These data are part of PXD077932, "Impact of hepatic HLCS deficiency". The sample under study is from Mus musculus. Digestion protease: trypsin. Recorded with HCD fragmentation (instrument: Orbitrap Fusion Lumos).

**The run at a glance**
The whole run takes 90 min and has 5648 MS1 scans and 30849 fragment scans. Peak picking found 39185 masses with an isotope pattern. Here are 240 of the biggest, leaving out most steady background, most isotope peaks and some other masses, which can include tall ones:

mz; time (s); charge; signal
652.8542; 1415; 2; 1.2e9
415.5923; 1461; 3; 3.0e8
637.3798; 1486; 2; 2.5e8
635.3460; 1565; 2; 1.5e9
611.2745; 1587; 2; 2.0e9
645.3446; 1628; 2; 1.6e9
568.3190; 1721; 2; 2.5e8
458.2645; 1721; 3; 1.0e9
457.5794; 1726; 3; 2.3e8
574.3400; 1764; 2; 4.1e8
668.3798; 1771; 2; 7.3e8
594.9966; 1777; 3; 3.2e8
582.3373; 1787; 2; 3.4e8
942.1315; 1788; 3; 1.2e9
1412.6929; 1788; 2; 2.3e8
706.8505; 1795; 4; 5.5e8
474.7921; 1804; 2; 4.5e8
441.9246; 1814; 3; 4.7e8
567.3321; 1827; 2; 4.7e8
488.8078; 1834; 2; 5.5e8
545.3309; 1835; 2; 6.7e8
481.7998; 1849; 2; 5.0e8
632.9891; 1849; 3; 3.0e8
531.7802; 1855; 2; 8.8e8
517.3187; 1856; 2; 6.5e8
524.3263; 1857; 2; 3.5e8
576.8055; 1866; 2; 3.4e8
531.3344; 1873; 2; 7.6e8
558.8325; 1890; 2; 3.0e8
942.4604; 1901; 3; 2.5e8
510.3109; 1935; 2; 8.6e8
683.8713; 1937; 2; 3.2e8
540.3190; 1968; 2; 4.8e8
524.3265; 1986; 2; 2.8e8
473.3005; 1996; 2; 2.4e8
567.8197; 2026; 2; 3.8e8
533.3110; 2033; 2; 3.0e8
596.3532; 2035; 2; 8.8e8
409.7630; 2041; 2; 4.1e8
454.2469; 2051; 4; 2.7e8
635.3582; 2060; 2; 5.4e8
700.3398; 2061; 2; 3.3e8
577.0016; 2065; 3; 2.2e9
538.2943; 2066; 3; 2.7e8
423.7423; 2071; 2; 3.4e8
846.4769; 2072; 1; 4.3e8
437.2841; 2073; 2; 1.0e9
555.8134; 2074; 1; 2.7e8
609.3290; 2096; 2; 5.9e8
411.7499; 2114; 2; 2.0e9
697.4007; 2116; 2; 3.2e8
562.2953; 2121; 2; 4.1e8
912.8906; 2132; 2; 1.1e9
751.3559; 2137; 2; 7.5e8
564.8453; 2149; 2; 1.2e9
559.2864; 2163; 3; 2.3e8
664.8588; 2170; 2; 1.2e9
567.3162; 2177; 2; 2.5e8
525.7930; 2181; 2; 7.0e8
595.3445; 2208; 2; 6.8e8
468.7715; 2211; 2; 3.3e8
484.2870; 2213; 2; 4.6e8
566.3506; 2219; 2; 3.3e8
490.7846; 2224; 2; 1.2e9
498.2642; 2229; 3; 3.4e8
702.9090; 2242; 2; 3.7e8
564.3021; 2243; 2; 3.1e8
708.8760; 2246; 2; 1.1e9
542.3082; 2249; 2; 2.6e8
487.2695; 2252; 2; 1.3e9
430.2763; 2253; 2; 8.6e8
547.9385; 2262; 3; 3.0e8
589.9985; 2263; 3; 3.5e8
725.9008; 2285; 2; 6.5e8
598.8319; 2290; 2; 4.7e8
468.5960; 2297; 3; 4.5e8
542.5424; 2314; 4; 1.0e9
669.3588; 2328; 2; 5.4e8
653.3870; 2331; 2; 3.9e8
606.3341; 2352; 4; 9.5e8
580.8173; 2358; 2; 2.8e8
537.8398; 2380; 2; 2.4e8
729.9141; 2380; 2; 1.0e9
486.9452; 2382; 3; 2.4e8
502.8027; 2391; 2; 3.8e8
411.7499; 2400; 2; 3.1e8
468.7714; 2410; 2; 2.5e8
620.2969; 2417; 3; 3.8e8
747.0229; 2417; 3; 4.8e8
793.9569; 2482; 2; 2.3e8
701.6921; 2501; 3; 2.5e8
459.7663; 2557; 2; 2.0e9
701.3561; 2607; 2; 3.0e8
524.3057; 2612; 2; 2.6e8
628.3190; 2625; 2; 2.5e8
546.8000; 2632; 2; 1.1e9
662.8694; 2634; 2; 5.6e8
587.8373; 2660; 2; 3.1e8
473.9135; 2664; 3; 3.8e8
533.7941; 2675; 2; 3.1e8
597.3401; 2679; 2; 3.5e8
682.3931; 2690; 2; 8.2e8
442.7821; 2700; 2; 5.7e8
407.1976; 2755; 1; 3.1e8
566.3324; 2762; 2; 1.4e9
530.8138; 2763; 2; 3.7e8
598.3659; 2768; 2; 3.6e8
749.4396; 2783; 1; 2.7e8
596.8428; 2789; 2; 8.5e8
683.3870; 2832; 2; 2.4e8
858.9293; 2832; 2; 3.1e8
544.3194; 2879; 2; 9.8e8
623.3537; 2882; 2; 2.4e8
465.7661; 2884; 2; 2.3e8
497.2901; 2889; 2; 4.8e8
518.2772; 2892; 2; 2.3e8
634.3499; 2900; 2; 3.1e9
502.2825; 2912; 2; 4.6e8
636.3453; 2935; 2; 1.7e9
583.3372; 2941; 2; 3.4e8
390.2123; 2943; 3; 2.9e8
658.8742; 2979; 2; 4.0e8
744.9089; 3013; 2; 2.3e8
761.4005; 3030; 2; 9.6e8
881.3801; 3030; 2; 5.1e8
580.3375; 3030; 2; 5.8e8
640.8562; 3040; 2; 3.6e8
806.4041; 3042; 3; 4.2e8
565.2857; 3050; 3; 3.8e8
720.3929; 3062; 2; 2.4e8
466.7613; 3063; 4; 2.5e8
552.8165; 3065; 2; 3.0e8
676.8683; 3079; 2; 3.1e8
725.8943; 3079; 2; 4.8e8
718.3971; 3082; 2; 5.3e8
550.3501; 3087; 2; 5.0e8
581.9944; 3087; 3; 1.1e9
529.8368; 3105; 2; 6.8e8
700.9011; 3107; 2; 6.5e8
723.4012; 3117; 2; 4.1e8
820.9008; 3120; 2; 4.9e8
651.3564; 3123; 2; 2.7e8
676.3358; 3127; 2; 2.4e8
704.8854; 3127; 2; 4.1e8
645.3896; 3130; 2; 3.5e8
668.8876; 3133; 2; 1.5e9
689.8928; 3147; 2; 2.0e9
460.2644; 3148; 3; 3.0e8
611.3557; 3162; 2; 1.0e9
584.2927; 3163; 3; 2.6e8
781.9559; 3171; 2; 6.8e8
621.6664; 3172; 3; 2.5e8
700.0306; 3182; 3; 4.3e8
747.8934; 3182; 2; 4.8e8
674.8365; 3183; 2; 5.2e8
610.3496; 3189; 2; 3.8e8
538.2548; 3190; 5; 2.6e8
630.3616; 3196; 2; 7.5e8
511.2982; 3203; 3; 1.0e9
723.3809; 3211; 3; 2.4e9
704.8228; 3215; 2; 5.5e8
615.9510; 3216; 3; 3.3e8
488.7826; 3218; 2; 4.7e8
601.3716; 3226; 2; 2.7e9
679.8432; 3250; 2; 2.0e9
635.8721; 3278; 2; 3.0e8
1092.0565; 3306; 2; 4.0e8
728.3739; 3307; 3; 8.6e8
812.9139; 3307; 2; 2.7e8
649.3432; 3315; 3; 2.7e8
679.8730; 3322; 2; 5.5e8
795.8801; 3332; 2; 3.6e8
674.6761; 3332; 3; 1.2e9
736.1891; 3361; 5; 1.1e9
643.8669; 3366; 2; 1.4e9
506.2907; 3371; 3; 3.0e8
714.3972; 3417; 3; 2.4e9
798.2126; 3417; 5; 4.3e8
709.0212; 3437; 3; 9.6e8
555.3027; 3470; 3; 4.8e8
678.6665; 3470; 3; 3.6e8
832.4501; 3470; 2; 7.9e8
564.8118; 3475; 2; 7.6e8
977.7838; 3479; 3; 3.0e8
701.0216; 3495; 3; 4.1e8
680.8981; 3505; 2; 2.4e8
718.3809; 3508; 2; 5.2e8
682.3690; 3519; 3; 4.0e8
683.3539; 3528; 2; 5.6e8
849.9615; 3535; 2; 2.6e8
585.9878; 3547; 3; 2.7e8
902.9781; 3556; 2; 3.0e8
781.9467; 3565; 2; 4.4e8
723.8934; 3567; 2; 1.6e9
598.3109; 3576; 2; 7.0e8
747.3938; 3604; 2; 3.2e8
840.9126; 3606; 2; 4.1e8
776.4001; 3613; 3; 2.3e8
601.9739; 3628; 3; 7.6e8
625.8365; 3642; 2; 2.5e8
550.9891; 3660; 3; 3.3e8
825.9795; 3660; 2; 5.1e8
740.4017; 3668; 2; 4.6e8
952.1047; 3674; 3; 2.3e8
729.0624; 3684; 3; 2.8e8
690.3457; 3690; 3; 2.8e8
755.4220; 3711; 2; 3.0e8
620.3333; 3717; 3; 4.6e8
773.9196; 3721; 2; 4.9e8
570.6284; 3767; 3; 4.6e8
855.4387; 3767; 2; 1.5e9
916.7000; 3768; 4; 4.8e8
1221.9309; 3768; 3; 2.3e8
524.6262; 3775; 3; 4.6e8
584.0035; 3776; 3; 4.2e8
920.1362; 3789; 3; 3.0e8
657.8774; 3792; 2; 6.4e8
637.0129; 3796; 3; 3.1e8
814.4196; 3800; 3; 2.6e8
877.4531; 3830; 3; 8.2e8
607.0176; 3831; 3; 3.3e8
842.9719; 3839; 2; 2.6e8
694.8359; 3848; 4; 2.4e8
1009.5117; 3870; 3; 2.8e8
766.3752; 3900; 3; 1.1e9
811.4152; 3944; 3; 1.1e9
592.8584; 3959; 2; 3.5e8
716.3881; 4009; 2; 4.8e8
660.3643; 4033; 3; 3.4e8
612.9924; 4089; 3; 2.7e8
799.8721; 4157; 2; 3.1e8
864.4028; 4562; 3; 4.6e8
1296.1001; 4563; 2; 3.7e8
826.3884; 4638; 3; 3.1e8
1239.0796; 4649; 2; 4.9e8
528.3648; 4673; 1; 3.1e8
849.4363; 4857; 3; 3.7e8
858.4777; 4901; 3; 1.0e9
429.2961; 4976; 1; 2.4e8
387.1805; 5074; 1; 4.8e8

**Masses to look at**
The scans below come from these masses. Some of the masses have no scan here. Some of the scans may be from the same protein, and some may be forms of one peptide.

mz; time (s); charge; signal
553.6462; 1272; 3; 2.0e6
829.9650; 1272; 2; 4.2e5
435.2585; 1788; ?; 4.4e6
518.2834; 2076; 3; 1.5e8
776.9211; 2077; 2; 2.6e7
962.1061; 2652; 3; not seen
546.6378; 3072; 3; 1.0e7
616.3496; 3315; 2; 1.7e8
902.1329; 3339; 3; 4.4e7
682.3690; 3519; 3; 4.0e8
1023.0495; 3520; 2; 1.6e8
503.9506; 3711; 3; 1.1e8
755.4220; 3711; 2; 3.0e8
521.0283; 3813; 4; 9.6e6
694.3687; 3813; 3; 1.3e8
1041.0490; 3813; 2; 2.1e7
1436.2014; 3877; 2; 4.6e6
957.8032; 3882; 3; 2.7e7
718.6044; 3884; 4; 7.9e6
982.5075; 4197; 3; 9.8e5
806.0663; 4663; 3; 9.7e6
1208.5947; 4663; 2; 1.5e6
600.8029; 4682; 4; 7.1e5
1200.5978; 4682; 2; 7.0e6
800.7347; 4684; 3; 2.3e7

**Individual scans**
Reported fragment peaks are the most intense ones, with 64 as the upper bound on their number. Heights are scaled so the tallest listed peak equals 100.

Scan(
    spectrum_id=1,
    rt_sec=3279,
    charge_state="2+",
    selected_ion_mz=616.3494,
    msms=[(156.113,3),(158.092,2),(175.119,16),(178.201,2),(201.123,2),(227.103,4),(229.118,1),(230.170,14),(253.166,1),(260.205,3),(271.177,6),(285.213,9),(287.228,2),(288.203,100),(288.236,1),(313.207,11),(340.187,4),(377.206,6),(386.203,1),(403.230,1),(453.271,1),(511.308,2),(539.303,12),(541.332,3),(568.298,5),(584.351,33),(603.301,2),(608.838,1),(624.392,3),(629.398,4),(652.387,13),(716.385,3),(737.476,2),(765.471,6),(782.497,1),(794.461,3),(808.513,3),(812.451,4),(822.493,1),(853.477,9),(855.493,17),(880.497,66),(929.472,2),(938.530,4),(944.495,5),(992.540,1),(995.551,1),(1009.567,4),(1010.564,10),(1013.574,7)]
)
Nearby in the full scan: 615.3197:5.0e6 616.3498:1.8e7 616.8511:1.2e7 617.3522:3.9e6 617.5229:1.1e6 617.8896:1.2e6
Suggested sequence: (+229.16)-M(+15.99)PELIDIR
Confidence in the match: 0.99
Protein: Long-chain-fatty-acid--CoA ligase 1 (Acsl1, P41216)
Interpreted peaks:
y2: 288.203
b6-CH4SO: 880.497
parent-CH4SO++: 584.351
y7: 855.493
y1: 175.119
whole tag: 230.170
b4-CH4SO: 652.387
b3-CH4SO: 539.303
b5-CH4SO: 765.471
b1: 377.206
y2-NH3: 271.177
b6: 944.495
int(PELID): 568.298
y5: 629.398
int(PEL): 340.187
b4: 716.385
b3: 603.301
y1-NH3: 158.092
y3-NH3: 386.203
y3: 403.230
int(PELI): 453.271

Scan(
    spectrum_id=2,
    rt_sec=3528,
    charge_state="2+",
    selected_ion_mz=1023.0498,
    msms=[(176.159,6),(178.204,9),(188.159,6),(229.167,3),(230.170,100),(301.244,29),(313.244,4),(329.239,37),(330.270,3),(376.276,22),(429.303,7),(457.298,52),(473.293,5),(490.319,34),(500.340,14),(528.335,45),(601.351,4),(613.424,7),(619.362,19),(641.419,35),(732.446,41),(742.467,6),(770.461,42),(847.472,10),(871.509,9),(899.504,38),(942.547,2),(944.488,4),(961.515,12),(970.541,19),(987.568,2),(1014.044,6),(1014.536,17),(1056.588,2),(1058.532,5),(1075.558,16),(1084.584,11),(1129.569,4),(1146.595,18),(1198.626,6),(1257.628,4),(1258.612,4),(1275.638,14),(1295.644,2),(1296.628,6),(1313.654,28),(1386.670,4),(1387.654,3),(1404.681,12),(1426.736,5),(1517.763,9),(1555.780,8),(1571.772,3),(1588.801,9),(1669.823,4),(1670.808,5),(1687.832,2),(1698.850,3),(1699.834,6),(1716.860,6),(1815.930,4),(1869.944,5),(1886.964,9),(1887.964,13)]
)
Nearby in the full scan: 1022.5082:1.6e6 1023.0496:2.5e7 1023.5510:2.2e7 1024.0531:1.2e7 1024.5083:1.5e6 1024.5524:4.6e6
Suggested sequence: (+229.16)-VQALEEANNDLENK(+229.16)
Confidence in the match: 0.99
Protein: Keratin, type I cytoskeletal 9 (KRT9, P35527, Homo sapiens) (or a close relative), a common contaminant
Interpreted peaks:
whole tag: 230.170
b2: 457.298
b3: 528.335
b5: 770.461
y4: 732.446
b6: 899.504
b1: 329.239
b4: 641.419
y2: 490.319
a1: 301.244
b10: 1313.654
y1: 376.276
y3: 619.362
b7: 970.541
y8: 1146.595
parent-NH3++: 1014.536
y7: 1075.558
a3: 500.340
y9: 1275.638
y6: 961.515
y10: 1404.681
b8: 1084.584
y5: 847.472
y11: 1517.763
a6: 871.509
y12: 1588.801
b12: 1555.780
a4: 613.424
a2: 429.303
parent-H2O++: 1014.044
b9: 1198.626
b10-NH3: 1296.628
y13-NH3: 1699.834
a5: 742.467
y13: 1716.860
y7-NH3: 1058.532
y2-NH3: 473.293
b11: 1426.736
y3-H2O: 601.351
y8-NH3: 1129.569
y10-H2O: 1386.670
b13: 1669.823
y9-H2O: 1257.628
y9-NH3: 1258.612
y6-NH3: 944.488
y13-H2O: 1698.850
y10-NH3: 1387.654
y12-NH3: 1571.772
a8: 1056.588
a7: 942.547
b10-H2O: 1295.644

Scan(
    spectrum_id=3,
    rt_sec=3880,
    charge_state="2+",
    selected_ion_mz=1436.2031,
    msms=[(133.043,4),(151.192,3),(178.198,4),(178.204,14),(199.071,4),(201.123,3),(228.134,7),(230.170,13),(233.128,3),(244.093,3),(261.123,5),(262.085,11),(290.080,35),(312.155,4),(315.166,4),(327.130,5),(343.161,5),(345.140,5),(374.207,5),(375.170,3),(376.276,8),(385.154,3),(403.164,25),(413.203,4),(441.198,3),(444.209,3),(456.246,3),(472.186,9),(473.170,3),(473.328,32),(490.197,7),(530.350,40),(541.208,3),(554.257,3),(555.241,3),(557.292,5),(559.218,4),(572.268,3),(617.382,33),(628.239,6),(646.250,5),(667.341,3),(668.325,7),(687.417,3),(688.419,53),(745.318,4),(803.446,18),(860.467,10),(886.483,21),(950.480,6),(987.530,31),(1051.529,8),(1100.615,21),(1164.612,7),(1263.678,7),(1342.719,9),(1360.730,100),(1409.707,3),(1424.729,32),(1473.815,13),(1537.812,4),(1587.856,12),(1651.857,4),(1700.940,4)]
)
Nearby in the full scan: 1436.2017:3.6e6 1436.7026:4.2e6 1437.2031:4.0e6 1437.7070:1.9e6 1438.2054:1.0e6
Suggested sequence: C(+57.02)ELSSSVQTDINLPYLTM(+15.99)DASGPK(+229.16)
Confidence in the match: 0.99
Protein: Stress-70 protein, mitochondrial (Hspa9, P38647)
Interpreted peaks:
y11-CH4SO: 1360.730
y5: 688.419
y3: 530.350
b2: 290.080
y4: 617.382
y2: 473.328
y11: 1424.729
y8-CH4SO: 987.530
b3: 403.164
y9-CH4SO: 1100.615
y7-CH4SO: 886.483
y6: 803.446
whole tag: 230.170
y12-CH4SO: 1473.815
y13-CH4SO: 1587.856
a2: 262.085
b4-H2O: 472.186
y8: 1051.529
y1: 376.276
b4: 490.197
y10-CH4SO: 1263.678
int(VQ): 228.134
y9: 1164.612
y7: 950.480
int(DIN): 343.161
int(QTD-H2O): 327.130
b6-H2O: 646.250
int(PY): 261.123
int(LPY): 374.207
int(QTD): 345.140
b7-H2O: 745.318
y13: 1651.857
y12: 1537.812
a1: 133.043
b5-H2O: 559.218
y14-CH4SO: 1700.940
int(SVQ): 315.166
int(VQTD): 444.209
int(LS): 201.123
int(PY-CO): 233.128
int(DINL): 456.246
a3: 375.170
b3-H2O: 385.154

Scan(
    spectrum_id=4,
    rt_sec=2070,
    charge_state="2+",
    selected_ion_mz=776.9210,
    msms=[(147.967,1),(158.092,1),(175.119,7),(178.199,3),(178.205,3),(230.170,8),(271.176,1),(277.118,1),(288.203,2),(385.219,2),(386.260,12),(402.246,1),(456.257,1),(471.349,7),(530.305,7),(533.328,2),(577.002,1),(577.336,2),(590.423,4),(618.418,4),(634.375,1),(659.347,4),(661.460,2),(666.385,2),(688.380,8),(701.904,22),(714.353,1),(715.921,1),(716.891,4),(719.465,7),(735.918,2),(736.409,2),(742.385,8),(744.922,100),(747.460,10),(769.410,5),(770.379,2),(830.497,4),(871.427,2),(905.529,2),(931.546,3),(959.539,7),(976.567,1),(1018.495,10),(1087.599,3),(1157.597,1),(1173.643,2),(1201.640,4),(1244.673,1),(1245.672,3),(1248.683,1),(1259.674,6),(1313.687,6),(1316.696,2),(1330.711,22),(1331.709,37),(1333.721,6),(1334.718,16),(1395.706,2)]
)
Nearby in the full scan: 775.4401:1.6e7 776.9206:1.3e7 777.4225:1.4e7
Suggested sequence: IK(+229.16)FEM(+15.99)EQNLR
Confidence in the match: 0.90
Protein: Keratin, type I cytoskeletal 9 (KRT9, P35527, Homo sapiens) (or a close relative), a common contaminant
Interpreted peaks:
parent-CH4SO++: 744.922
y8-CH4SO: 1018.495
b4: 747.460
y6-CH4SO: 742.385
whole tag: 230.170
y4: 530.305
b2: 471.349
a4: 719.465
y1: 175.119
b6-CH4SO: 959.539
b8-CH4SO: 1201.640
a3: 590.423
b3: 618.418
y5: 659.347
b5-CH4SO: 830.497
b7-CH4SO: 1087.599
y7-CH4SO: 871.427
y3-NH3: 385.219
y2: 288.203
y1-NH3: 158.092
y2-NH3: 271.176
y3: 402.246

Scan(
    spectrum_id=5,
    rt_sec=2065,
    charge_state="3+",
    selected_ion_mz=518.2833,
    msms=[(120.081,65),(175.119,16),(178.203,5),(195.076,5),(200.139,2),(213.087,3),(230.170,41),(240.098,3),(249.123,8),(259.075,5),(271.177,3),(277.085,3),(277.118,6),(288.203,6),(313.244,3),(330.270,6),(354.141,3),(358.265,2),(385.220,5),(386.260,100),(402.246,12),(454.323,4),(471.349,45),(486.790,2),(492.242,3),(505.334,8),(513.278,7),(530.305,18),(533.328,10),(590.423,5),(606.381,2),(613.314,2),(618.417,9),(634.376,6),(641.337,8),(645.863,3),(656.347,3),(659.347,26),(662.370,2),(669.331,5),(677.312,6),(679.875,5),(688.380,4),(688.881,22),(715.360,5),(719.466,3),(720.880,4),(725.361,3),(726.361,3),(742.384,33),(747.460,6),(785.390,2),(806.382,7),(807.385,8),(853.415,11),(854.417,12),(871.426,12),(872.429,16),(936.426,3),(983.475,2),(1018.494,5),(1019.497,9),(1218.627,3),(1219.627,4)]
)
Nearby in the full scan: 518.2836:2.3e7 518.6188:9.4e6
The same neutral mass as scan 4, in a different charge state and at about the same time. The peaks in common include scan 4's b2, b3, b4, y1, y2, y3, y4 and y5.
Suggested sequence: IK(+229.16)FEM(+15.99)EQNLR
Confidence in the match: 0.99
Protein: Keratin, type I cytoskeletal 9 (KRT9, P35527, Homo sapiens) (or a close relative), a common contaminant
Interpreted peaks:
immonium F: 120.081
b2: 471.349
whole tag: 230.170
y6-CH4SO: 742.384
y5: 659.347
y4: 530.305
y1: 175.119
y7-CH4SO: 871.426
y3: 402.246
b3: 618.417
y5-H2O: 641.337
y6: 806.382
y4-NH3: 513.278
y2: 288.203
b4: 747.460
int(K(+229.16)FE): 634.376
a3: 590.423
y8-CH4SO: 1018.494
y3-NH3: 385.220
b2-NH3: 454.323
a4: 719.466
y2-NH3: 271.177

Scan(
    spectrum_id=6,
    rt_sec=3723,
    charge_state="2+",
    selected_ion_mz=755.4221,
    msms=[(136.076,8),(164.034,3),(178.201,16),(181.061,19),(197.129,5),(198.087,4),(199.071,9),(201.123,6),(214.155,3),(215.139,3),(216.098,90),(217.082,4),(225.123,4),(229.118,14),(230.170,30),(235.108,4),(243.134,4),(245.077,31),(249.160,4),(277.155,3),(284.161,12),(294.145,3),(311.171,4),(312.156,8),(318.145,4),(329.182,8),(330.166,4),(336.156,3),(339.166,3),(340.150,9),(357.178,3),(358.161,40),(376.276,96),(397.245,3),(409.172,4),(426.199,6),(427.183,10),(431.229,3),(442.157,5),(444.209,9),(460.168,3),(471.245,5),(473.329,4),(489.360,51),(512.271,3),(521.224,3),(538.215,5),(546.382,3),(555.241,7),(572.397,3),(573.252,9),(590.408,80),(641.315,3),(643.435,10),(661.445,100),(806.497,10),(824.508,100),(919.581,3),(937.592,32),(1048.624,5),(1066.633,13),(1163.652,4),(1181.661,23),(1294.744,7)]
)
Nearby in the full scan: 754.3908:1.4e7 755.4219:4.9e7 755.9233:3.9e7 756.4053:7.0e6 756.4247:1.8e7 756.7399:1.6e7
Suggested sequence: SQIDELYATIK(+229.16)
Confidence in the match: 0.99
Protein: Long-chain-fatty-acid--CoA ligase 1 (Acsl1, P41216)
Interpreted peaks:
y5: 824.508
y4: 661.445
y1: 376.276
b2: 216.098
y3: 590.408
y2: 489.360
int(IDE): 358.161
y6: 937.592
int(DE): 245.077
whole tag: 230.170
y8: 1181.661
int(ID): 229.118
y7: 1066.633
b4-NH3: 427.183
y4-H2O: 643.435
y5-H2O: 806.497
int(IDE-H2O): 340.150
b5: 573.252
b4: 444.209
b2-NH3: 199.071
b3: 329.182
b3-NH3: 312.156
immonium Y: 136.076
b5-H2O: 555.241
y9: 1294.744
b4-H2O: 426.199
int(ID-CO): 201.123
y7-H2O: 1048.624
int(TI-H2O): 197.129
int(IDEL): 471.245
int(YAT-H2O): 318.145
b3-H2O: 311.171
int(EL): 243.134
b2-H2O: 198.087
int(YA): 235.108
int(DE-CO): 217.082
y8-H2O: 1163.652
int(LY-CO): 249.160
int(EL-H2O): 225.123
int(DELY): 521.224
int(YAT): 336.156
int(TI): 215.139
y3-H2O: 572.397
int(LY): 277.155
int(QID): 357.178
y6-H2O: 919.581

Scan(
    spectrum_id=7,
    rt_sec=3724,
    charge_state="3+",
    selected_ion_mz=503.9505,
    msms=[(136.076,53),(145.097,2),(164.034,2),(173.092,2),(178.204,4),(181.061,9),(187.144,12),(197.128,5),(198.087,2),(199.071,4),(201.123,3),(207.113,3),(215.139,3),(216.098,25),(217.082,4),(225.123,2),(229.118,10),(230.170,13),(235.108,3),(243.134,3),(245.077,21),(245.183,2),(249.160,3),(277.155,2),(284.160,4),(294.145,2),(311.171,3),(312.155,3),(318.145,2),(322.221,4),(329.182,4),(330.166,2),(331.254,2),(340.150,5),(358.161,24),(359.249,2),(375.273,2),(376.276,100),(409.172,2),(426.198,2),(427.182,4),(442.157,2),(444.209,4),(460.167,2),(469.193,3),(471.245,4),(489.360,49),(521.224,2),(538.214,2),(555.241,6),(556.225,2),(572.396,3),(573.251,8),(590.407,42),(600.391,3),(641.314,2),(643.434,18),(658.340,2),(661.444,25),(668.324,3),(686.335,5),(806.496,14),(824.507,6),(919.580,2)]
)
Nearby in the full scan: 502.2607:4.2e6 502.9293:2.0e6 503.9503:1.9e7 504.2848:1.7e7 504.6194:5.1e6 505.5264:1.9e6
Same neutral mass as scan 6, at another charge and at about the same time. The peaks in common include scan 6's b3, b4, b5, y1, y2, y3, y4 and y5.
Suggested sequence: SQIDELYATIK(+229.16)
Confidence in the match: 0.99
Protein: Long-chain-fatty-acid--CoA ligase 1 (Acsl1, P41216)
Interpreted peaks:
y1: 376.276
immonium Y: 136.076
y2: 489.360
y3: 590.407
y4: 661.444
b2: 216.098
int(IDE): 358.161
int(DE): 245.077
y4-H2O: 643.434
y5-H2O: 806.496
whole tag: 230.170
int(TI-CO): 187.144
int(ID): 229.118
b5: 573.251
y5: 824.507
b5-H2O: 555.241
b6: 686.335
int(IDE-H2O): 340.150
int(TI-H2O): 197.128
b4-NH3: 427.182
b3: 329.182
b4: 444.209
y4-H2O++: 322.221
int(DE-CO): 217.082
int(IDEL): 471.245
b2-NH3: 199.071
b6-H2O: 668.324
b3-NH3: 312.155
int(TI): 215.139
y3-H2O: 572.396
int(YA): 235.108
int(ID-CO): 201.123
int(LY-CO): 249.160
int(EL): 243.134
int(YA-CO): 207.113
b3-H2O: 311.171
int(DELY): 521.224
b2-H2O: 198.087
a6: 658.340
b5-NH3: 556.225
int(LY): 277.155
y6-H2O: 919.580
int(AT): 173.092
y2++: 245.183
b4-H2O: 426.198
int(AT-CO): 145.097
int(EL-H2O): 225.123
y1-NH3: 359.249

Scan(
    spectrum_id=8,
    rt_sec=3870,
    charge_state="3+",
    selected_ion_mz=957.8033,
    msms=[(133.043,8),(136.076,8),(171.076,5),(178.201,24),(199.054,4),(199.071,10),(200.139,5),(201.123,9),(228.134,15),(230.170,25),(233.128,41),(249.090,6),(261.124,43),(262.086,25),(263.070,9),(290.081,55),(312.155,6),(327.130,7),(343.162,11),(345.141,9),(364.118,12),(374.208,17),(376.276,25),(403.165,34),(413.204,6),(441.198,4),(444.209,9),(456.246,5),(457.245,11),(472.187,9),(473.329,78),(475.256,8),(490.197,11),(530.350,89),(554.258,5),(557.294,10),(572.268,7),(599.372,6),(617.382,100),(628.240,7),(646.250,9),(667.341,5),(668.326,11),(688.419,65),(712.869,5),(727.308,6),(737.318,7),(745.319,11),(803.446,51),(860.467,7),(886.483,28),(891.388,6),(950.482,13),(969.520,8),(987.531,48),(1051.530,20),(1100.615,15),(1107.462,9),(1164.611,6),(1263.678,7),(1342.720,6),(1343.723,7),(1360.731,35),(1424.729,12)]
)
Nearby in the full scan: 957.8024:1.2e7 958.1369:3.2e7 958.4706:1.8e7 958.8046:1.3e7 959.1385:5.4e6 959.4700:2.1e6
Same neutral mass as scan 3, at another charge and at about the same time. Recurring here: that scan's y3, y4, y5, y6, y7, y8, y9 and y11.
Suggested sequence: C(+57.02)ELSSSVQTDINLPYLTM(+15.99)DASGPK(+229.16)
Confidence in the match: 0.99
Protein: Stress-70 protein, mitochondrial (Hspa9, P38647)
Interpreted peaks:
y4: 617.382
y3: 530.350
y2: 473.329
y5: 688.419
b2: 290.081
y6: 803.446
y8-CH4SO: 987.531
int(PY): 261.124
int(PY-CO): 233.128
y11-CH4SO: 1360.731
b3: 403.165
y7-CH4SO: 886.483
y1: 376.276
a2: 262.086
whole tag: 230.170
y8: 1051.530
int(LPY): 374.208
y9-CH4SO: 1100.615
int(VQ): 228.134
y7: 950.482
y11: 1424.729
int(TM(+15.99)D): 364.118
int(DIN): 343.162
b7-H2O: 745.319
b4: 490.197
b6-H2O: 646.250
b10: 1107.462
b4-H2O: 472.187
int(M(+15.99)D): 263.070
int(QTD): 345.141
int(VQTD): 444.209
int(LS): 201.123
int(PYLT): 475.256
immonium Y: 136.076
a1: 133.043
y10-CH4SO: 1263.678
int(PYLTM(+15.99)D): 737.318
int(QTD-H2O): 327.130
y9: 1164.611
int(TM(+15.99)): 249.090
y4-H2O: 599.372
b8: 891.388
int(VQ-CO): 200.139
y11++: 712.869
int(DINL): 456.246

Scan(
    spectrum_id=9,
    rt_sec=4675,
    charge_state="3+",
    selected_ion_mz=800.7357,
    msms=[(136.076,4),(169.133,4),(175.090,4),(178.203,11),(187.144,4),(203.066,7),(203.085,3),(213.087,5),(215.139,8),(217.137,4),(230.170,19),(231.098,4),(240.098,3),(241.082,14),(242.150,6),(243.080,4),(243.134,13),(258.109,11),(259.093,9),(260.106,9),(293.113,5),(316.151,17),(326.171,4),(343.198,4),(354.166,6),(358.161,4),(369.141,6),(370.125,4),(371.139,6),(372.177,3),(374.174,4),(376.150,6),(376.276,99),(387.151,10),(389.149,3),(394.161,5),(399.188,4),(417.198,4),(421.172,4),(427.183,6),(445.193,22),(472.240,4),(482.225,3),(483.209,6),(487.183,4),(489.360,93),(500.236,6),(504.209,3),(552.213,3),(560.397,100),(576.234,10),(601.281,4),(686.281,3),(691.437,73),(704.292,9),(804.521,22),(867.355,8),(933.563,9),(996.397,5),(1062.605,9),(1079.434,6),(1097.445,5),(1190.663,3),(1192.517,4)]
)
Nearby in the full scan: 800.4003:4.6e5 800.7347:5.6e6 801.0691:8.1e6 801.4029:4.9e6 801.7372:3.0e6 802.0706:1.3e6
Suggested sequence: SDLEMQYETLQEELMALK(+229.16)
Confidence in the match: 0.99
Protein: Keratin, type I cytoskeletal 9 (KRT9, P35527, Homo sapiens) (or a close relative), a common contaminant
Interpreted peaks:
y3: 560.397
y1: 376.276
y2: 489.360
y4: 691.437
y5: 804.521
b4: 445.193
whole tag: 230.170
b3: 316.151
int(EE-H2O): 241.082
int(LE): 243.134
int(QE): 258.109
int(QEE): 387.151
b5: 576.234
y6: 933.563
y7: 1062.605
b6: 704.292
int(EE): 259.093
int(MQ): 260.106
b7: 867.355
int(TL): 215.139
b2: 203.066
int(EMQ-H2O): 371.139
int(LQEE): 500.236
int(EEL-H2O): 354.166
b9-H2O: 1079.434
int(YET-H2O): 376.150
int(LQ): 242.150
int(QEE-H2O): 369.141
b4-H2O: 427.183
int(YE): 293.113
int(ET-H2O): 213.087
b9: 1097.445
int(YET): 394.161
b8: 996.397
int(QYE): 421.172
a4: 417.198
int(ET): 231.098
int(LEM): 374.174
int(TLQ): 343.198
int(ETLQ): 472.240
int(DLE): 358.161
immonium Y: 136.076
b10-H2O: 1192.517
int(TL-CO): 187.144
int(MA-CO): 175.090
int(EMQY): 552.213
int(EMQ): 389.149
int(QE-H2O): 240.098
y8: 1190.663
b6-H2O: 686.281
int(MA): 203.085
int(EEL): 372.177

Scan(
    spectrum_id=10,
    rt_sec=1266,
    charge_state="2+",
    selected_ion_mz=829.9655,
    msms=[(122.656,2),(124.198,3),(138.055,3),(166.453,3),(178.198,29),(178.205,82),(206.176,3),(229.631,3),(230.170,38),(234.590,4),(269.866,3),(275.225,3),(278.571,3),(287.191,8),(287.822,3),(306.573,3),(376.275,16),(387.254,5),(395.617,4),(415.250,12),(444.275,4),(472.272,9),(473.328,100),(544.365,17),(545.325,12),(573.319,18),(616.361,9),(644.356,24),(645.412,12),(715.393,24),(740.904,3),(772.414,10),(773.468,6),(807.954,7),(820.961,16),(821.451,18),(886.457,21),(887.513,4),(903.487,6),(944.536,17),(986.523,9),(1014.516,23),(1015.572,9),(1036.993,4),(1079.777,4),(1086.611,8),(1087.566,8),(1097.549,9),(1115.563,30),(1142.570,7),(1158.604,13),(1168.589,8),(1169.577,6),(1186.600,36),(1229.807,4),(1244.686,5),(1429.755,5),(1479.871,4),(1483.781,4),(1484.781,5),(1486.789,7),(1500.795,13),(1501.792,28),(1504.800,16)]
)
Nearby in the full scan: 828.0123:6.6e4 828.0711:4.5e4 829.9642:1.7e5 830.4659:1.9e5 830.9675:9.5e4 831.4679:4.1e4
Suggested sequence: (+229.16)-GQGTAAGNQTAPK(+229.16)
Confidence in the match: 0.99
Protein: FK506-binding protein 15 (Fkbp15, Q6P9Q6)
Interpreted peaks:
y2: 473.328
whole tag: 230.170
b11: 1186.600
b10: 1115.563
b5: 644.356
b6: 715.393
b9: 1014.516
b8: 886.457
parent-NH3++: 821.451
b4: 573.319
y3: 544.365
y7: 944.536
y1: 376.275
parent-H2O++: 820.961
a11: 1158.604
b2: 415.250
a4: 545.325
y4: 645.412
b7: 772.414
b10-H2O: 1097.549
a5: 616.361
b3: 472.272
y8: 1015.572
a9: 986.523
b11-H2O: 1168.589
b1: 287.191
y9: 1086.611
a10: 1087.566
y5: 773.468
b11-NH3: 1169.577
a2: 387.254
y11: 1244.686
y6: 887.513
a3: 444.275

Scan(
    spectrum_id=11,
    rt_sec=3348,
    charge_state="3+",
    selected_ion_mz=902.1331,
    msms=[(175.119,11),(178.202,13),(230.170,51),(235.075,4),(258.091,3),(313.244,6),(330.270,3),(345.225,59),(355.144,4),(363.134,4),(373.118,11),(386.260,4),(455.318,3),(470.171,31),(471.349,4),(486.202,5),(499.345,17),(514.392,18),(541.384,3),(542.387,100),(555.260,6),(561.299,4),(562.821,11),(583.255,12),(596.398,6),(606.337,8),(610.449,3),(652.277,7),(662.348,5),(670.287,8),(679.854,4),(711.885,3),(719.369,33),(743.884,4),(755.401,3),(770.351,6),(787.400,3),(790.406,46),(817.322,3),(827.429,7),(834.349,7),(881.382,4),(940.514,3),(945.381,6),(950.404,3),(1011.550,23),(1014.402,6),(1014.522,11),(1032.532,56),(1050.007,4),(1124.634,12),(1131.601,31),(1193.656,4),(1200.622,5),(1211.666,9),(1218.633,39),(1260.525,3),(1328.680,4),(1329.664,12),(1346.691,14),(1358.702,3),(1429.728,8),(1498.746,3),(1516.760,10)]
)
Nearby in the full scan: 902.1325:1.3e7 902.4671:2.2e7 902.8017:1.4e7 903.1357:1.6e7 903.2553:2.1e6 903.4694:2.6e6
Suggested sequence: ALK(+229.16)PPC(+57.02)DLSM(+15.99)QSVEIAGTTDGIR
Confidence in the match: 0.99
Protein: Long-chain-fatty-acid--CoA ligase 1 (Acsl1, P41216)
Interpreted peaks:
b3: 542.387
y3: 345.225
y10: 1032.532
whole tag: 230.170
y8: 790.406
y12: 1218.633
y7: 719.369
int(PPC(+57.02)D): 470.171
y11: 1131.601
b7: 1011.550
a3: 514.392
y13: 1346.691
b8: 1124.634
int(PPC(+57.02)DL): 583.255
y13-NH3: 1329.664
y1: 175.119
b8++: 562.821
y10-H2O: 1014.522
int(PC(+57.02)D): 373.118
y15-CH4SO: 1516.760
b9: 1211.666
int(PPC(+57.02)DLS): 670.287
b9++: 606.337
y14-CH4SO: 1429.728
y12-H2O: 1200.622
y6: 662.348
int(PC(+57.02)DL): 486.202
int(SM(+15.99)): 235.075
int(LK(+229.16)): 471.349
b10++: 679.854
int(PPC(+57.02)): 355.144
y5: 561.299
y13-H2O: 1328.680
b9-H2O: 1193.656
int(SM(+15.99)Q): 363.134
b11++: 743.884
b12++: 787.400
int(PC(+57.02)): 258.091
b10: 1358.702
int(K(+229.16)P): 455.318

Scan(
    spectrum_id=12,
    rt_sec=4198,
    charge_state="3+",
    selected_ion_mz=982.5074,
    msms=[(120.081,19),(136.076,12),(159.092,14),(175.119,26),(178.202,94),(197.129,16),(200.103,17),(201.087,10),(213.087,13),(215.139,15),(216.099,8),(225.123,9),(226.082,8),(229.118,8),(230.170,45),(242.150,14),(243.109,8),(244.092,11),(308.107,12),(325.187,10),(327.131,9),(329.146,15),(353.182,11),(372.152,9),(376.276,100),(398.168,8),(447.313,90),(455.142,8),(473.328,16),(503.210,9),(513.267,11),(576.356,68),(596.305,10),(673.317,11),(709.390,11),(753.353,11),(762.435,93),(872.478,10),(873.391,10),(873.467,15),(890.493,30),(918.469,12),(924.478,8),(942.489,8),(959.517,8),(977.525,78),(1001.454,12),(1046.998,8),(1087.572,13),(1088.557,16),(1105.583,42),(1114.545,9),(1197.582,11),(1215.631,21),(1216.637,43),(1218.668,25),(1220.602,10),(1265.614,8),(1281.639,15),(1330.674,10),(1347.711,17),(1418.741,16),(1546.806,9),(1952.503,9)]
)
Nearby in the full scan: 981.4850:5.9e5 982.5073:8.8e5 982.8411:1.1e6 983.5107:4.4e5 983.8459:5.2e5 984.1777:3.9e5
Suggested sequence: VSTDQAAAEQLTLAQAELQSQWEAK(+229.16)
Confidence in the match: 0.99
Protein: FK506-binding protein 15 (Fkbp15, Q6P9Q6)
Interpreted peaks:
y1: 376.276
y4: 762.435
y2: 447.313
y6: 977.525
y3: 576.356
whole tag: 230.170
y7: 1105.583
y5: 890.493
y8: 1218.668
y9: 1347.711
int(QA): 200.103
y10: 1418.741
y7-NH3: 1088.557
int(LT-H2O): 197.129
int(LT): 215.139
y5-NH3: 873.467
int(AEQ): 329.146
int(QL): 242.150
immonium W: 159.092
y7-H2O: 1087.572
b10: 1001.454
b12-H2O: 1197.582
int(DQ): 244.092
b7: 673.317
b9: 873.391
y9-NH3: 1330.674
int(AE): 201.087
y5-H2O: 872.478
b11: 1114.545
y11: 1546.806
int(QS): 216.099
y6-H2O: 959.517

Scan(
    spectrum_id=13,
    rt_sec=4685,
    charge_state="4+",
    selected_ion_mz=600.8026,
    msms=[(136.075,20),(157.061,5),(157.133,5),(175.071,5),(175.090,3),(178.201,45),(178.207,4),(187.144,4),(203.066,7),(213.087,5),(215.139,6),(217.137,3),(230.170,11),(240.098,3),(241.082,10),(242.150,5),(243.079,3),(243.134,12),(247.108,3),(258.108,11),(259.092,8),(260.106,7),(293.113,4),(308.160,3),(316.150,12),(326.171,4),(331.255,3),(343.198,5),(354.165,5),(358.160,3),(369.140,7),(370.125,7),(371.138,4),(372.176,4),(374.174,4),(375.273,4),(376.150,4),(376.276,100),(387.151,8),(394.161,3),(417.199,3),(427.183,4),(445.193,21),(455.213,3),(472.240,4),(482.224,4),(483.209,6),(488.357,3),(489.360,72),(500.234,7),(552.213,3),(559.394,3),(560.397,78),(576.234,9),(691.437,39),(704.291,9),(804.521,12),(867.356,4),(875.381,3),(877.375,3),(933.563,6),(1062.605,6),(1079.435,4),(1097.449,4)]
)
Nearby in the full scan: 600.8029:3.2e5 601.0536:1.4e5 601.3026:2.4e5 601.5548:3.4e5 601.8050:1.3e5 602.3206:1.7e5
Same neutral mass as scan 9, in a different charge state and at about the same time. Shared peaks include that scan's b9, y1, y2, y3, y4, y5, y6 and y7.
Suggested sequence: SDLEMQYETLQEELMALK(+229.16)
Confidence in the match: 0.99
Protein: Keratin, type I cytoskeletal 9 (KRT9, P35527, Homo sapiens) (or a close relative), a common contaminant
Interpreted peaks:
y1: 376.276
y3: 560.397
y2: 489.360
y4: 691.437
b4: 445.193
immonium Y: 136.075
int(LE): 243.134
b3: 316.150
y5: 804.521
whole tag: 230.170
int(QE): 258.108
int(EE-H2O): 241.082
b5: 576.234
b6: 704.291
int(QEE): 387.151
int(EE): 259.092
int(MQ): 260.106
b2: 203.066
int(QEE-H2O): 369.140
int(LQEE): 500.234
y6: 933.563
int(TL): 215.139
y7: 1062.605
a2: 175.071
int(LQ): 242.150
int(EEL-H2O): 354.165
int(TLQ): 343.198
int(TL-CO): 187.144
b9-H2O: 1079.435
int(YET-H2O): 376.150
b7: 867.356
int(EEL): 372.176
int(ETLQ): 472.240
b4-H2O: 427.183
int(LEM): 374.174
b9: 1097.449
int(YE): 293.113
int(YET): 394.161
a4: 417.199
int(DLE): 358.160
int(QE-H2O): 240.098
int(EMQY): 552.213

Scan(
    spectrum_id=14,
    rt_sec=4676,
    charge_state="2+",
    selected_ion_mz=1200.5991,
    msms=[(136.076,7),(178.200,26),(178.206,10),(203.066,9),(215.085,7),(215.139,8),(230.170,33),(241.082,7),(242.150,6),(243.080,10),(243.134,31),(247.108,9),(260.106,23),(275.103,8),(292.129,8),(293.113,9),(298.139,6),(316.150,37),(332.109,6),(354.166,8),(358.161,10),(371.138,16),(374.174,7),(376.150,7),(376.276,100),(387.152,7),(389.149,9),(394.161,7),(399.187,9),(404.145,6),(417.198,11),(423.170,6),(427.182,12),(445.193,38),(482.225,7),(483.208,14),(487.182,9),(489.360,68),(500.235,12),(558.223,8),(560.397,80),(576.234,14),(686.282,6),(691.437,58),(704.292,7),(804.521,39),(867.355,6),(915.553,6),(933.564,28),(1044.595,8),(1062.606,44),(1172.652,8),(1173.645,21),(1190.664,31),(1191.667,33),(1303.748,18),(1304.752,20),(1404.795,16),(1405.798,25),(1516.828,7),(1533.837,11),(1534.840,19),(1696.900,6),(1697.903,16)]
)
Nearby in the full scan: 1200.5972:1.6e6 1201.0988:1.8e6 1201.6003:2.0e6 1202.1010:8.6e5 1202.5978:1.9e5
Same neutral mass as scan 9, in a different charge state and at about the same time. The peaks in common include that scan's y1, y2, y3, y4, y5, y6, y7 and y8.
Suggested sequence: SDLEMQYETLQEELMALK(+229.16)
Confidence in the match: 0.99
Protein: Keratin, type I cytoskeletal 9 (KRT9, P35527, Homo sapiens) (or a close relative), a common contaminant
Interpreted peaks:
y1: 376.276
y3: 560.397
y2: 489.360
y4: 691.437
y7: 1062.606
y5: 804.521
b4: 445.193
b3: 316.150
whole tag: 230.170
y8 M+1: 1191.667
y8: 1190.664
int(LE): 243.134
y6: 933.564
y10 M+1: 1405.798
int(MQ): 260.106
y8-NH3: 1173.645
y9 M+1: 1304.752
y11 M+1: 1534.840
y9: 1303.748
y10: 1404.795
int(EMQ-H2O): 371.138
b5: 576.234
int(LQEE): 500.235
b4-H2O: 427.182
a4: 417.198
y11: 1533.837
int(DLE): 358.161
b2: 203.066
int(YE): 293.113
int(EMQ): 389.149
int(QY): 292.129
y7-H2O: 1044.595
int(TL): 215.139
y8-H2O: 1172.652
b5-H2O: 558.223
int(YE-H2O): 275.103
b6: 704.292
int(LEM): 374.174
int(YET): 394.161
immonium Y: 136.076
int(YET-H2O): 376.150
int(QEE): 387.152
y6-H2O: 915.553
b3-H2O: 298.139
b7: 867.355
int(MQY): 423.170
y12: 1696.900
b6-H2O: 686.282
int(LQ): 242.150

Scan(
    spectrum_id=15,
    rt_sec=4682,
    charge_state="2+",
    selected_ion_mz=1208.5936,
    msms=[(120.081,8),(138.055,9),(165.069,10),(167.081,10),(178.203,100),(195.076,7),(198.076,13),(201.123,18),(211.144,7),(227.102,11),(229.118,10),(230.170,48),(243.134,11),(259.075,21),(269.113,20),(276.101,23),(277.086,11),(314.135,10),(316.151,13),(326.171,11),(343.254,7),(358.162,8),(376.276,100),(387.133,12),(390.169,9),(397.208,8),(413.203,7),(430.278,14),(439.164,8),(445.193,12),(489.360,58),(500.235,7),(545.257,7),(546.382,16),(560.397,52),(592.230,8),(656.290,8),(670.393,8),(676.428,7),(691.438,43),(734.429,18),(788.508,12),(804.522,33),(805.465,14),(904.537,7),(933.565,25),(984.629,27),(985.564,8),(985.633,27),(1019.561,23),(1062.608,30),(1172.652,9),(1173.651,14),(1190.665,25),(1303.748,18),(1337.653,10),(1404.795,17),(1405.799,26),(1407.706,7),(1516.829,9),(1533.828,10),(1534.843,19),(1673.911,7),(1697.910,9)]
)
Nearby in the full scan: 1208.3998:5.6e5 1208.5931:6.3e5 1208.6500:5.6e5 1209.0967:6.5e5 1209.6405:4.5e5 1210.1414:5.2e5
Compared with scan 9, this peptide measures about 15.99 Da heavier. Recurring here: that scan's y1, y2, y3, y4, y5, y6, y7 and y8. Shifted by that mass: that scan's b5 to 592.230.
Suggested sequence: SDLEM(+15.99)QYETLQEELMALK(+229.16)
Confidence in the match: 0.99
Protein: Keratin, type I cytoskeletal 9 (KRT9, P35527, Homo sapiens) (or a close relative), a common contaminant
Interpreted peaks:
y1: 376.276
y2: 489.360
y3: 560.397
whole tag: 230.170
y4: 691.438
y5: 804.522
y7: 1062.608
y10 M+1: 1405.799
y6: 933.565
y8: 1190.665
int(M(+15.99)Q): 276.101
int(EM(+15.99)-H2O): 259.075
y11 M+1: 1534.843
y9: 1303.748
int(DL-CO): 201.123
y10: 1404.795
b3: 316.151
b4: 445.193
int(LE): 243.134
int(EM(+15.99)): 277.086
int(DL): 229.118
y11: 1533.828
int(LEM(+15.99)): 390.169
y8-H2O: 1172.652
b5: 592.230
b6-CH4SO: 656.290
int(DLE): 358.162
int(M(+15.99)QY): 439.164
int(LQEE): 500.235

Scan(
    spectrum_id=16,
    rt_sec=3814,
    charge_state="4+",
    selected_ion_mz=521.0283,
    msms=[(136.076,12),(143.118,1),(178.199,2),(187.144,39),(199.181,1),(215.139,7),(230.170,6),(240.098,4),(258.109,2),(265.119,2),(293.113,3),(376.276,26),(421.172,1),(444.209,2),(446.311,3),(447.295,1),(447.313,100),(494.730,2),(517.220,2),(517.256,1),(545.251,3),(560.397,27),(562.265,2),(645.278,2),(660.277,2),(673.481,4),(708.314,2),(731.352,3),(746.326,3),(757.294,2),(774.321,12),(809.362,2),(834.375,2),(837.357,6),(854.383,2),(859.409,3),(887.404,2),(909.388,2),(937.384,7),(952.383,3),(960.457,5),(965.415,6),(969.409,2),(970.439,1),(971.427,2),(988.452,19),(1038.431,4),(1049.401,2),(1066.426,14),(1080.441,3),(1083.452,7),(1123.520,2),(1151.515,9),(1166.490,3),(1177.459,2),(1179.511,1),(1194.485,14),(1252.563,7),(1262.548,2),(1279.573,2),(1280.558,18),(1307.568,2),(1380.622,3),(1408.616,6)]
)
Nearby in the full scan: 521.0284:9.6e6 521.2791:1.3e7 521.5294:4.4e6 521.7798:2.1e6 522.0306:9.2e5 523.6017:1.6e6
Suggested sequence: TLNDMRQEYEQLIAK(+229.16)
Confidence in the match: 0.99
Protein: Keratin, type I cytoskeletal 9 (KRT9, P35527, Homo sapiens) (or a close relative), a common contaminant
Interpreted peaks:
y2: 447.313
a2: 187.144
y3: 560.397
y1: 376.276
b8: 988.452
b10: 1280.558
immonium Y: 136.076
b9: 1151.515
b2: 215.139
a10: 1252.563
whole tag: 230.170
b11: 1408.616
a8: 960.457
y4: 673.481
int(QE-H2O): 240.098
int(EY): 293.113
a11: 1380.622
int(MRQE): 545.251
b6: 731.352
b7: 859.409
b8++: 494.730
a9: 1123.520
b8-NH3: 971.427
int(QE): 258.109
int(EY-CO): 265.119
b10-H2O: 1262.548
int(NDMR): 517.220
b4: 444.209
int(QEY): 421.172
b8-H2O: 970.439

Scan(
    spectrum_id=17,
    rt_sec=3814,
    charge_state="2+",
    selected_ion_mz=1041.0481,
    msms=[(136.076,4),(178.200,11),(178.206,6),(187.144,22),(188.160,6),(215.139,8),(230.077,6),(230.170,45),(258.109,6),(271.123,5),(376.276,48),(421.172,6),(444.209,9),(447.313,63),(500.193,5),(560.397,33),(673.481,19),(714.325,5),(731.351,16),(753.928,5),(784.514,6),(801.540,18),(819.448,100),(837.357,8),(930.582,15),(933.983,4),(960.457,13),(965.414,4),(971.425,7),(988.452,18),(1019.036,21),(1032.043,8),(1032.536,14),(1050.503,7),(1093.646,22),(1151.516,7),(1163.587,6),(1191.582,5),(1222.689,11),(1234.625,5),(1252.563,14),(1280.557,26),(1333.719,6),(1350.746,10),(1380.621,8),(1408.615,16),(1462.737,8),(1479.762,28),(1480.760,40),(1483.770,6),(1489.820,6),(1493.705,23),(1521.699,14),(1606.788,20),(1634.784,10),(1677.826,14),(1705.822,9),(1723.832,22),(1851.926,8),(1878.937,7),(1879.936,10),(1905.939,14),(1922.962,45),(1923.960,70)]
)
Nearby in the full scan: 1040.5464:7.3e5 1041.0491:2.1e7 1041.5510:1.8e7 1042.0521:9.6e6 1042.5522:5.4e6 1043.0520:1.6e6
The same neutral mass as scan 16, in a different charge state and at about the same time. Recurring here: that scan's b8, b9, b10, b11, y1, y2, y3 and y4.
Suggested sequence: TLNDMRQEYEQLIAK(+229.16)
Confidence in the match: 0.99
Protein: Keratin, type I cytoskeletal 9 (KRT9, P35527, Homo sapiens) (or a close relative), a common contaminant
Interpreted peaks:
y11++: 819.448
y2: 447.313
y1: 376.276
whole tag: 230.170
y3: 560.397
b10: 1280.557
a12: 1493.705
y7: 1093.646
a2: 187.144
a13: 1606.788
y4: 673.481
b8: 988.452
y5: 801.540
b11: 1408.615
b6: 731.351
y6: 930.582
b12: 1521.699
a14: 1677.826
parent-NH3++: 1032.536
a10: 1252.563
a8: 960.457
y8: 1222.689
y9: 1350.746
b13: 1634.784
b4: 444.209
b14: 1705.822
b2: 215.139
parent-H2O++: 1032.043
a11: 1380.621
b8-NH3: 971.425
b9: 1151.516
y9-NH3: 1333.719
y10-NH3: 1489.820
y5-NH3: 784.514
int(QE): 258.109
int(ND): 230.077
int(QEY): 421.172
b6-NH3: 714.325
y10++: 753.928
y13++: 933.983
immonium Y: 136.076

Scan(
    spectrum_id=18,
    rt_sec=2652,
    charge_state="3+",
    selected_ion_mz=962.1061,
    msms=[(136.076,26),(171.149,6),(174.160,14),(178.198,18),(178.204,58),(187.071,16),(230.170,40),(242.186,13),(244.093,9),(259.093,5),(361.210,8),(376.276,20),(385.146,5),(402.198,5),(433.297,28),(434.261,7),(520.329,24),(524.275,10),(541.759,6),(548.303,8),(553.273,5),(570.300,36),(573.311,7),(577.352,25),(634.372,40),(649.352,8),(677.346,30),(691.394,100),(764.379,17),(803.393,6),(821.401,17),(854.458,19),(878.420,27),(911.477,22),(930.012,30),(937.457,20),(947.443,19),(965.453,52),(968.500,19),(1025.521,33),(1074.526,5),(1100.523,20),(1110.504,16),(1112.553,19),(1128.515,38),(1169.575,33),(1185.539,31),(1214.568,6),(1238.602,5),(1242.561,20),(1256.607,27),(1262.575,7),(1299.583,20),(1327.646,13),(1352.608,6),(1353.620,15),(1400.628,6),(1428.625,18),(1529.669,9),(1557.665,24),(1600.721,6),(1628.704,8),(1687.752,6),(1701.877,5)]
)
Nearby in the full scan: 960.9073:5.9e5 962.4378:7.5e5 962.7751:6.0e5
Suggested sequence: (+229.16)-GFGGESGGSYGGGEEASGSGGGYGGGSGK(+229.16)
Confidence in the match: 0.99
Protein: Keratin, type I cytoskeletal 9 (KRT9, P35527, Homo sapiens) (or a close relative), a common contaminant
Interpreted peaks:
y6: 691.394
b9: 965.453
y5: 634.372
whole tag: 230.170
b10: 1128.515
y12: 1169.575
y10: 1025.521
b11: 1185.539
b5: 677.346
y2: 433.297
y13: 1256.607
b8: 878.420
immonium Y: 136.076
y4: 577.352
y3: 520.329
b15: 1557.665
y8: 911.477
b13: 1299.583
a10: 1100.523
y1: 376.276
a9: 937.457
b12: 1242.561
y11: 1112.553
y9: 968.500
b9-H2O: 947.443
y7: 854.458
b14: 1428.625
b6: 764.379
b7: 821.401
int(GE): 187.071
b10-H2O: 1110.504
y14: 1327.646
a15: 1529.669
int(GGE): 244.093
b4: 548.303
a5: 649.352
b16: 1628.704
b2: 434.261
a12: 1214.568
b7-H2O: 803.393
a14: 1400.628
int(EE): 259.093
y13-H2O: 1238.602

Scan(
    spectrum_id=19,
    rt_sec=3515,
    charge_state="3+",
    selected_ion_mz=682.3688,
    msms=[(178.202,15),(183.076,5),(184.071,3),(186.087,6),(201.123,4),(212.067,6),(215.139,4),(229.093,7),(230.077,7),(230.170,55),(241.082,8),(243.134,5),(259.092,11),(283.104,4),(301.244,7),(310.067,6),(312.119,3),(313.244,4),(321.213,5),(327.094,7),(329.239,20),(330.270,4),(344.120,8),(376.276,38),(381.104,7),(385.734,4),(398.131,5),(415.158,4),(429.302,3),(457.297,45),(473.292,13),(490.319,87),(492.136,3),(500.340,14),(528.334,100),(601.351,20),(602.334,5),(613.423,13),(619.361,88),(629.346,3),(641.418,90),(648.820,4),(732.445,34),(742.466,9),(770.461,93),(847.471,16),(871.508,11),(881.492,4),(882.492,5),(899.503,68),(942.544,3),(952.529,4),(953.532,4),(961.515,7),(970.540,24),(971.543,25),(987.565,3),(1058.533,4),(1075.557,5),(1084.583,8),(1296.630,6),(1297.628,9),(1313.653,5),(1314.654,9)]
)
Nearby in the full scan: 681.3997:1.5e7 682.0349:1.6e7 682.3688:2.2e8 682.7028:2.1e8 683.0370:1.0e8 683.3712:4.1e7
Same neutral mass as scan 2, in a different charge state and at about the same time. Recurring here: scan 2's b10, y1, y2, y3, y4, y5, y6 and y7.
Suggested sequence: (+229.16)-VQALEEANNDLENK(+229.16)
Confidence in the match: 0.99
Protein: Keratin, type I cytoskeletal 9 (KRT9, P35527, Homo sapiens) (or a close relative), a common contaminant
Interpreted peaks:
b3: 528.334
b5: 770.461
b4: 641.418
y3: 619.361
y2: 490.319
b6: 899.503
whole tag: 230.170
b2: 457.297
y1: 376.276
y4: 732.445
b7 M+1: 971.543
b7: 970.540
y3-H2O: 601.351
b1: 329.239
y5: 847.471
a3: 500.340
a4: 613.423
y2-NH3: 473.292
a6: 871.508
int(EE): 259.092
a5: 742.466
b10-NH3 M+1: 1297.628
int(EE-H2O): 241.082
int(NND): 344.120
b8: 1084.583
a1: 301.244
int(NN): 229.093
int(ND): 230.077
y6: 961.515
int(AN): 186.087
b10-NH3: 1296.630
y3-NH3: 602.334
int(LE): 243.134
b10: 1313.653
y7: 1075.557
b6-H2O: 881.492
int(LE-CO): 215.139
b7-H2O M+1: 953.532
y7-NH3: 1058.533
b7-H2O: 952.529
int(ANND): 415.158
a2: 429.302
a7: 942.544

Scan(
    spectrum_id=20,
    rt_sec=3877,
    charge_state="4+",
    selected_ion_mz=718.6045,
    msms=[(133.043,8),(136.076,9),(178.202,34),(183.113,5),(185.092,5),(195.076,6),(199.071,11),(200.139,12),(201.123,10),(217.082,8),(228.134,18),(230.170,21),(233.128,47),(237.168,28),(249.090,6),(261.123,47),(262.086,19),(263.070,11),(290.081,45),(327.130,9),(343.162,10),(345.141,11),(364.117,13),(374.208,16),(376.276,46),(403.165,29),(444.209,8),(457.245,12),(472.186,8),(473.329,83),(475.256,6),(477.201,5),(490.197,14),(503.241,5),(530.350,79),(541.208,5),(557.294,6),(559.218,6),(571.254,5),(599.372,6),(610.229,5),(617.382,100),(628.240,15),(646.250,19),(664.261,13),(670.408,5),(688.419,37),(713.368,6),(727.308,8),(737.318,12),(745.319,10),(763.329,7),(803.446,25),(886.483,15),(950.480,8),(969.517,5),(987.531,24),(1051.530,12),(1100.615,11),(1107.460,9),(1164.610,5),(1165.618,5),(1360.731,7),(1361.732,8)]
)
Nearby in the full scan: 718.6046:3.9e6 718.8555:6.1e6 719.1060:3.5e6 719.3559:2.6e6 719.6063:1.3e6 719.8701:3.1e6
The same neutral mass as scan 8, at another charge and at about the same time. The peaks in common include scan 8's y2, y3, y4, y5, y6, y7, y8 and y9.
Suggested sequence: C(+57.02)ELSSSVQTDINLPYLTM(+15.99)DASGPK(+229.16)
Confidence in the match: 0.99
Protein: Stress-70 protein, mitochondrial (Hspa9, P38647)
Interpreted peaks:
y4: 617.382
y2: 473.329
y3: 530.350
int(PY-CO): 233.128
int(PY): 261.123
y1: 376.276
b2: 290.081
y5: 688.419
b3: 403.165
y2++: 237.168
y6: 803.446
y8-CH4SO: 987.531
whole tag: 230.170
a2: 262.086
b6-H2O: 646.250
int(VQ): 228.134
int(LPY): 374.208
y7-CH4SO: 886.483
b4: 490.197
int(TM(+15.99)D): 364.117
b6: 664.261
int(VQ-CO): 200.139
y8: 1051.530
int(PYLTM(+15.99)D): 737.318
y9-CH4SO: 1100.615
int(TD-H2O): 199.071
int(QTD): 345.141
int(M(+15.99)D): 263.070
int(DIN): 343.162
b7-H2O: 745.319
int(LS): 201.123
immonium Y: 136.076
int(QTD-H2O): 327.130
b10: 1107.460
y7: 950.480
y11-CH4SO M+1: 1361.732
int(VQTD): 444.209
a1: 133.043
b4-H2O: 472.186
int(TD): 217.082
y11-CH4SO: 1360.731
b7: 763.329
int(PYLT): 475.256
b5-H2O: 559.218
int(TM(+15.99)): 249.090
y4-H2O: 599.372
y9 M+1: 1165.618
y9: 1164.610
y5-H2O: 670.408
int(LTM(+15.99)D): 477.201
int(LS-H2O): 183.113

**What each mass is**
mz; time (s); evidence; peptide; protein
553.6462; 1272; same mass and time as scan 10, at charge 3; (+229.16)-GQGTAAGNQTAPK(+229.16); Fkbp15
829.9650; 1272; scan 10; (+229.16)-GQGTAAGNQTAPK(+229.16); Fkbp15
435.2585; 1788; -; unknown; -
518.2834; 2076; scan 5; IK(+229.16)FEM(+15.99)EQNLR; KRT9 of Homo sapiens (or a close relative), a contaminant
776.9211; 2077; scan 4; IK(+229.16)FEM(+15.99)EQNLR; KRT9 of Homo sapiens (or a close relative), a contaminant
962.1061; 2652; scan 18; (+229.16)-GFGGESGGSYGGGEEASGSGGGYGGGSGK(+229.16); KRT9 of Homo sapiens (or a close relative), a contaminant
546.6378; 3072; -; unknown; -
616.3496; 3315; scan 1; (+229.16)-M(+15.99)PELIDIR; Acsl1
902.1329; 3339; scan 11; ALK(+229.16)PPC(+57.02)DLSM(+15.99)QSVEIAGTTDGIR; Acsl1
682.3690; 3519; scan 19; (+229.16)-VQALEEANNDLENK(+229.16); KRT9 of Homo sapiens (or a close relative), a contaminant
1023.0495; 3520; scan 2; (+229.16)-VQALEEANNDLENK(+229.16); KRT9 of Homo sapiens (or a close relative), a contaminant
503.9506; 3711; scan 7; SQIDELYATIK(+229.16); Acsl1
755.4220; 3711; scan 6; SQIDELYATIK(+229.16); Acsl1
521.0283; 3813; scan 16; TLNDMRQEYEQLIAK(+229.16); KRT9 of Homo sapiens (or a close relative), a contaminant
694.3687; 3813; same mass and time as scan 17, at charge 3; TLNDMRQEYEQLIAK(+229.16); KRT9 of Homo sapiens (or a close relative), a contaminant
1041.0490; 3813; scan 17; TLNDMRQEYEQLIAK(+229.16); KRT9 of Homo sapiens (or a close relative), a contaminant
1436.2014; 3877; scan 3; C(+57.02)ELSSSVQTDINLPYLTM(+15.99)DASGPK(+229.16); Hspa9
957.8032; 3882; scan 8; C(+57.02)ELSSSVQTDINLPYLTM(+15.99)DASGPK(+229.16); Hspa9
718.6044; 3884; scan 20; C(+57.02)ELSSSVQTDINLPYLTM(+15.99)DASGPK(+229.16); Hspa9
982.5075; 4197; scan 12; VSTDQAAAEQLTLAQAELQSQWEAK(+229.16); Fkbp15
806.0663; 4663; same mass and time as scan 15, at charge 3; SDLEM(+15.99)QYETLQEELMALK(+229.16); KRT9 of Homo sapiens (or a close relative), a contaminant
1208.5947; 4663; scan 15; SDLEM(+15.99)QYETLQEELMALK(+229.16); KRT9 of Homo sapiens (or a close relative), a contaminant
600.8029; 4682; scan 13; SDLEMQYETLQEELMALK(+229.16); KRT9 of Homo sapiens (or a close relative), a contaminant
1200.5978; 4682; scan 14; SDLEMQYETLQEELMALK(+229.16); KRT9 of Homo sapiens (or a close relative), a contaminant
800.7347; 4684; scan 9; SDLEMQYETLQEELMALK(+229.16); KRT9 of Homo sapiens (or a close relative), a contaminant

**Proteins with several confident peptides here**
- Scans 1, 6, 7 and 11: 3 peptides of Long-chain-fatty-acid--CoA ligase 1 (Acsl1, P41216). These scans cover residues 12-19, 50-72 and 688-698 of its 699 residues.
- Scans 2, 4, 5, 9, 13, 14, 15, 16, 17, 18 and 19: 5 peptides of Keratin, type I cytoskeletal 9 (KRT9, P35527, Homo sapiens), a common contaminant. These scans cover residues 171-184, 241-250, 272-289, 322-336 and 591-619 of its 623 residues.
- Scans 10 and 12: 2 peptides of FK506-binding protein 15 (Fkbp15, Q6P9Q6). These scans cover residues 50-62 and 782-806 of its 1216 residues.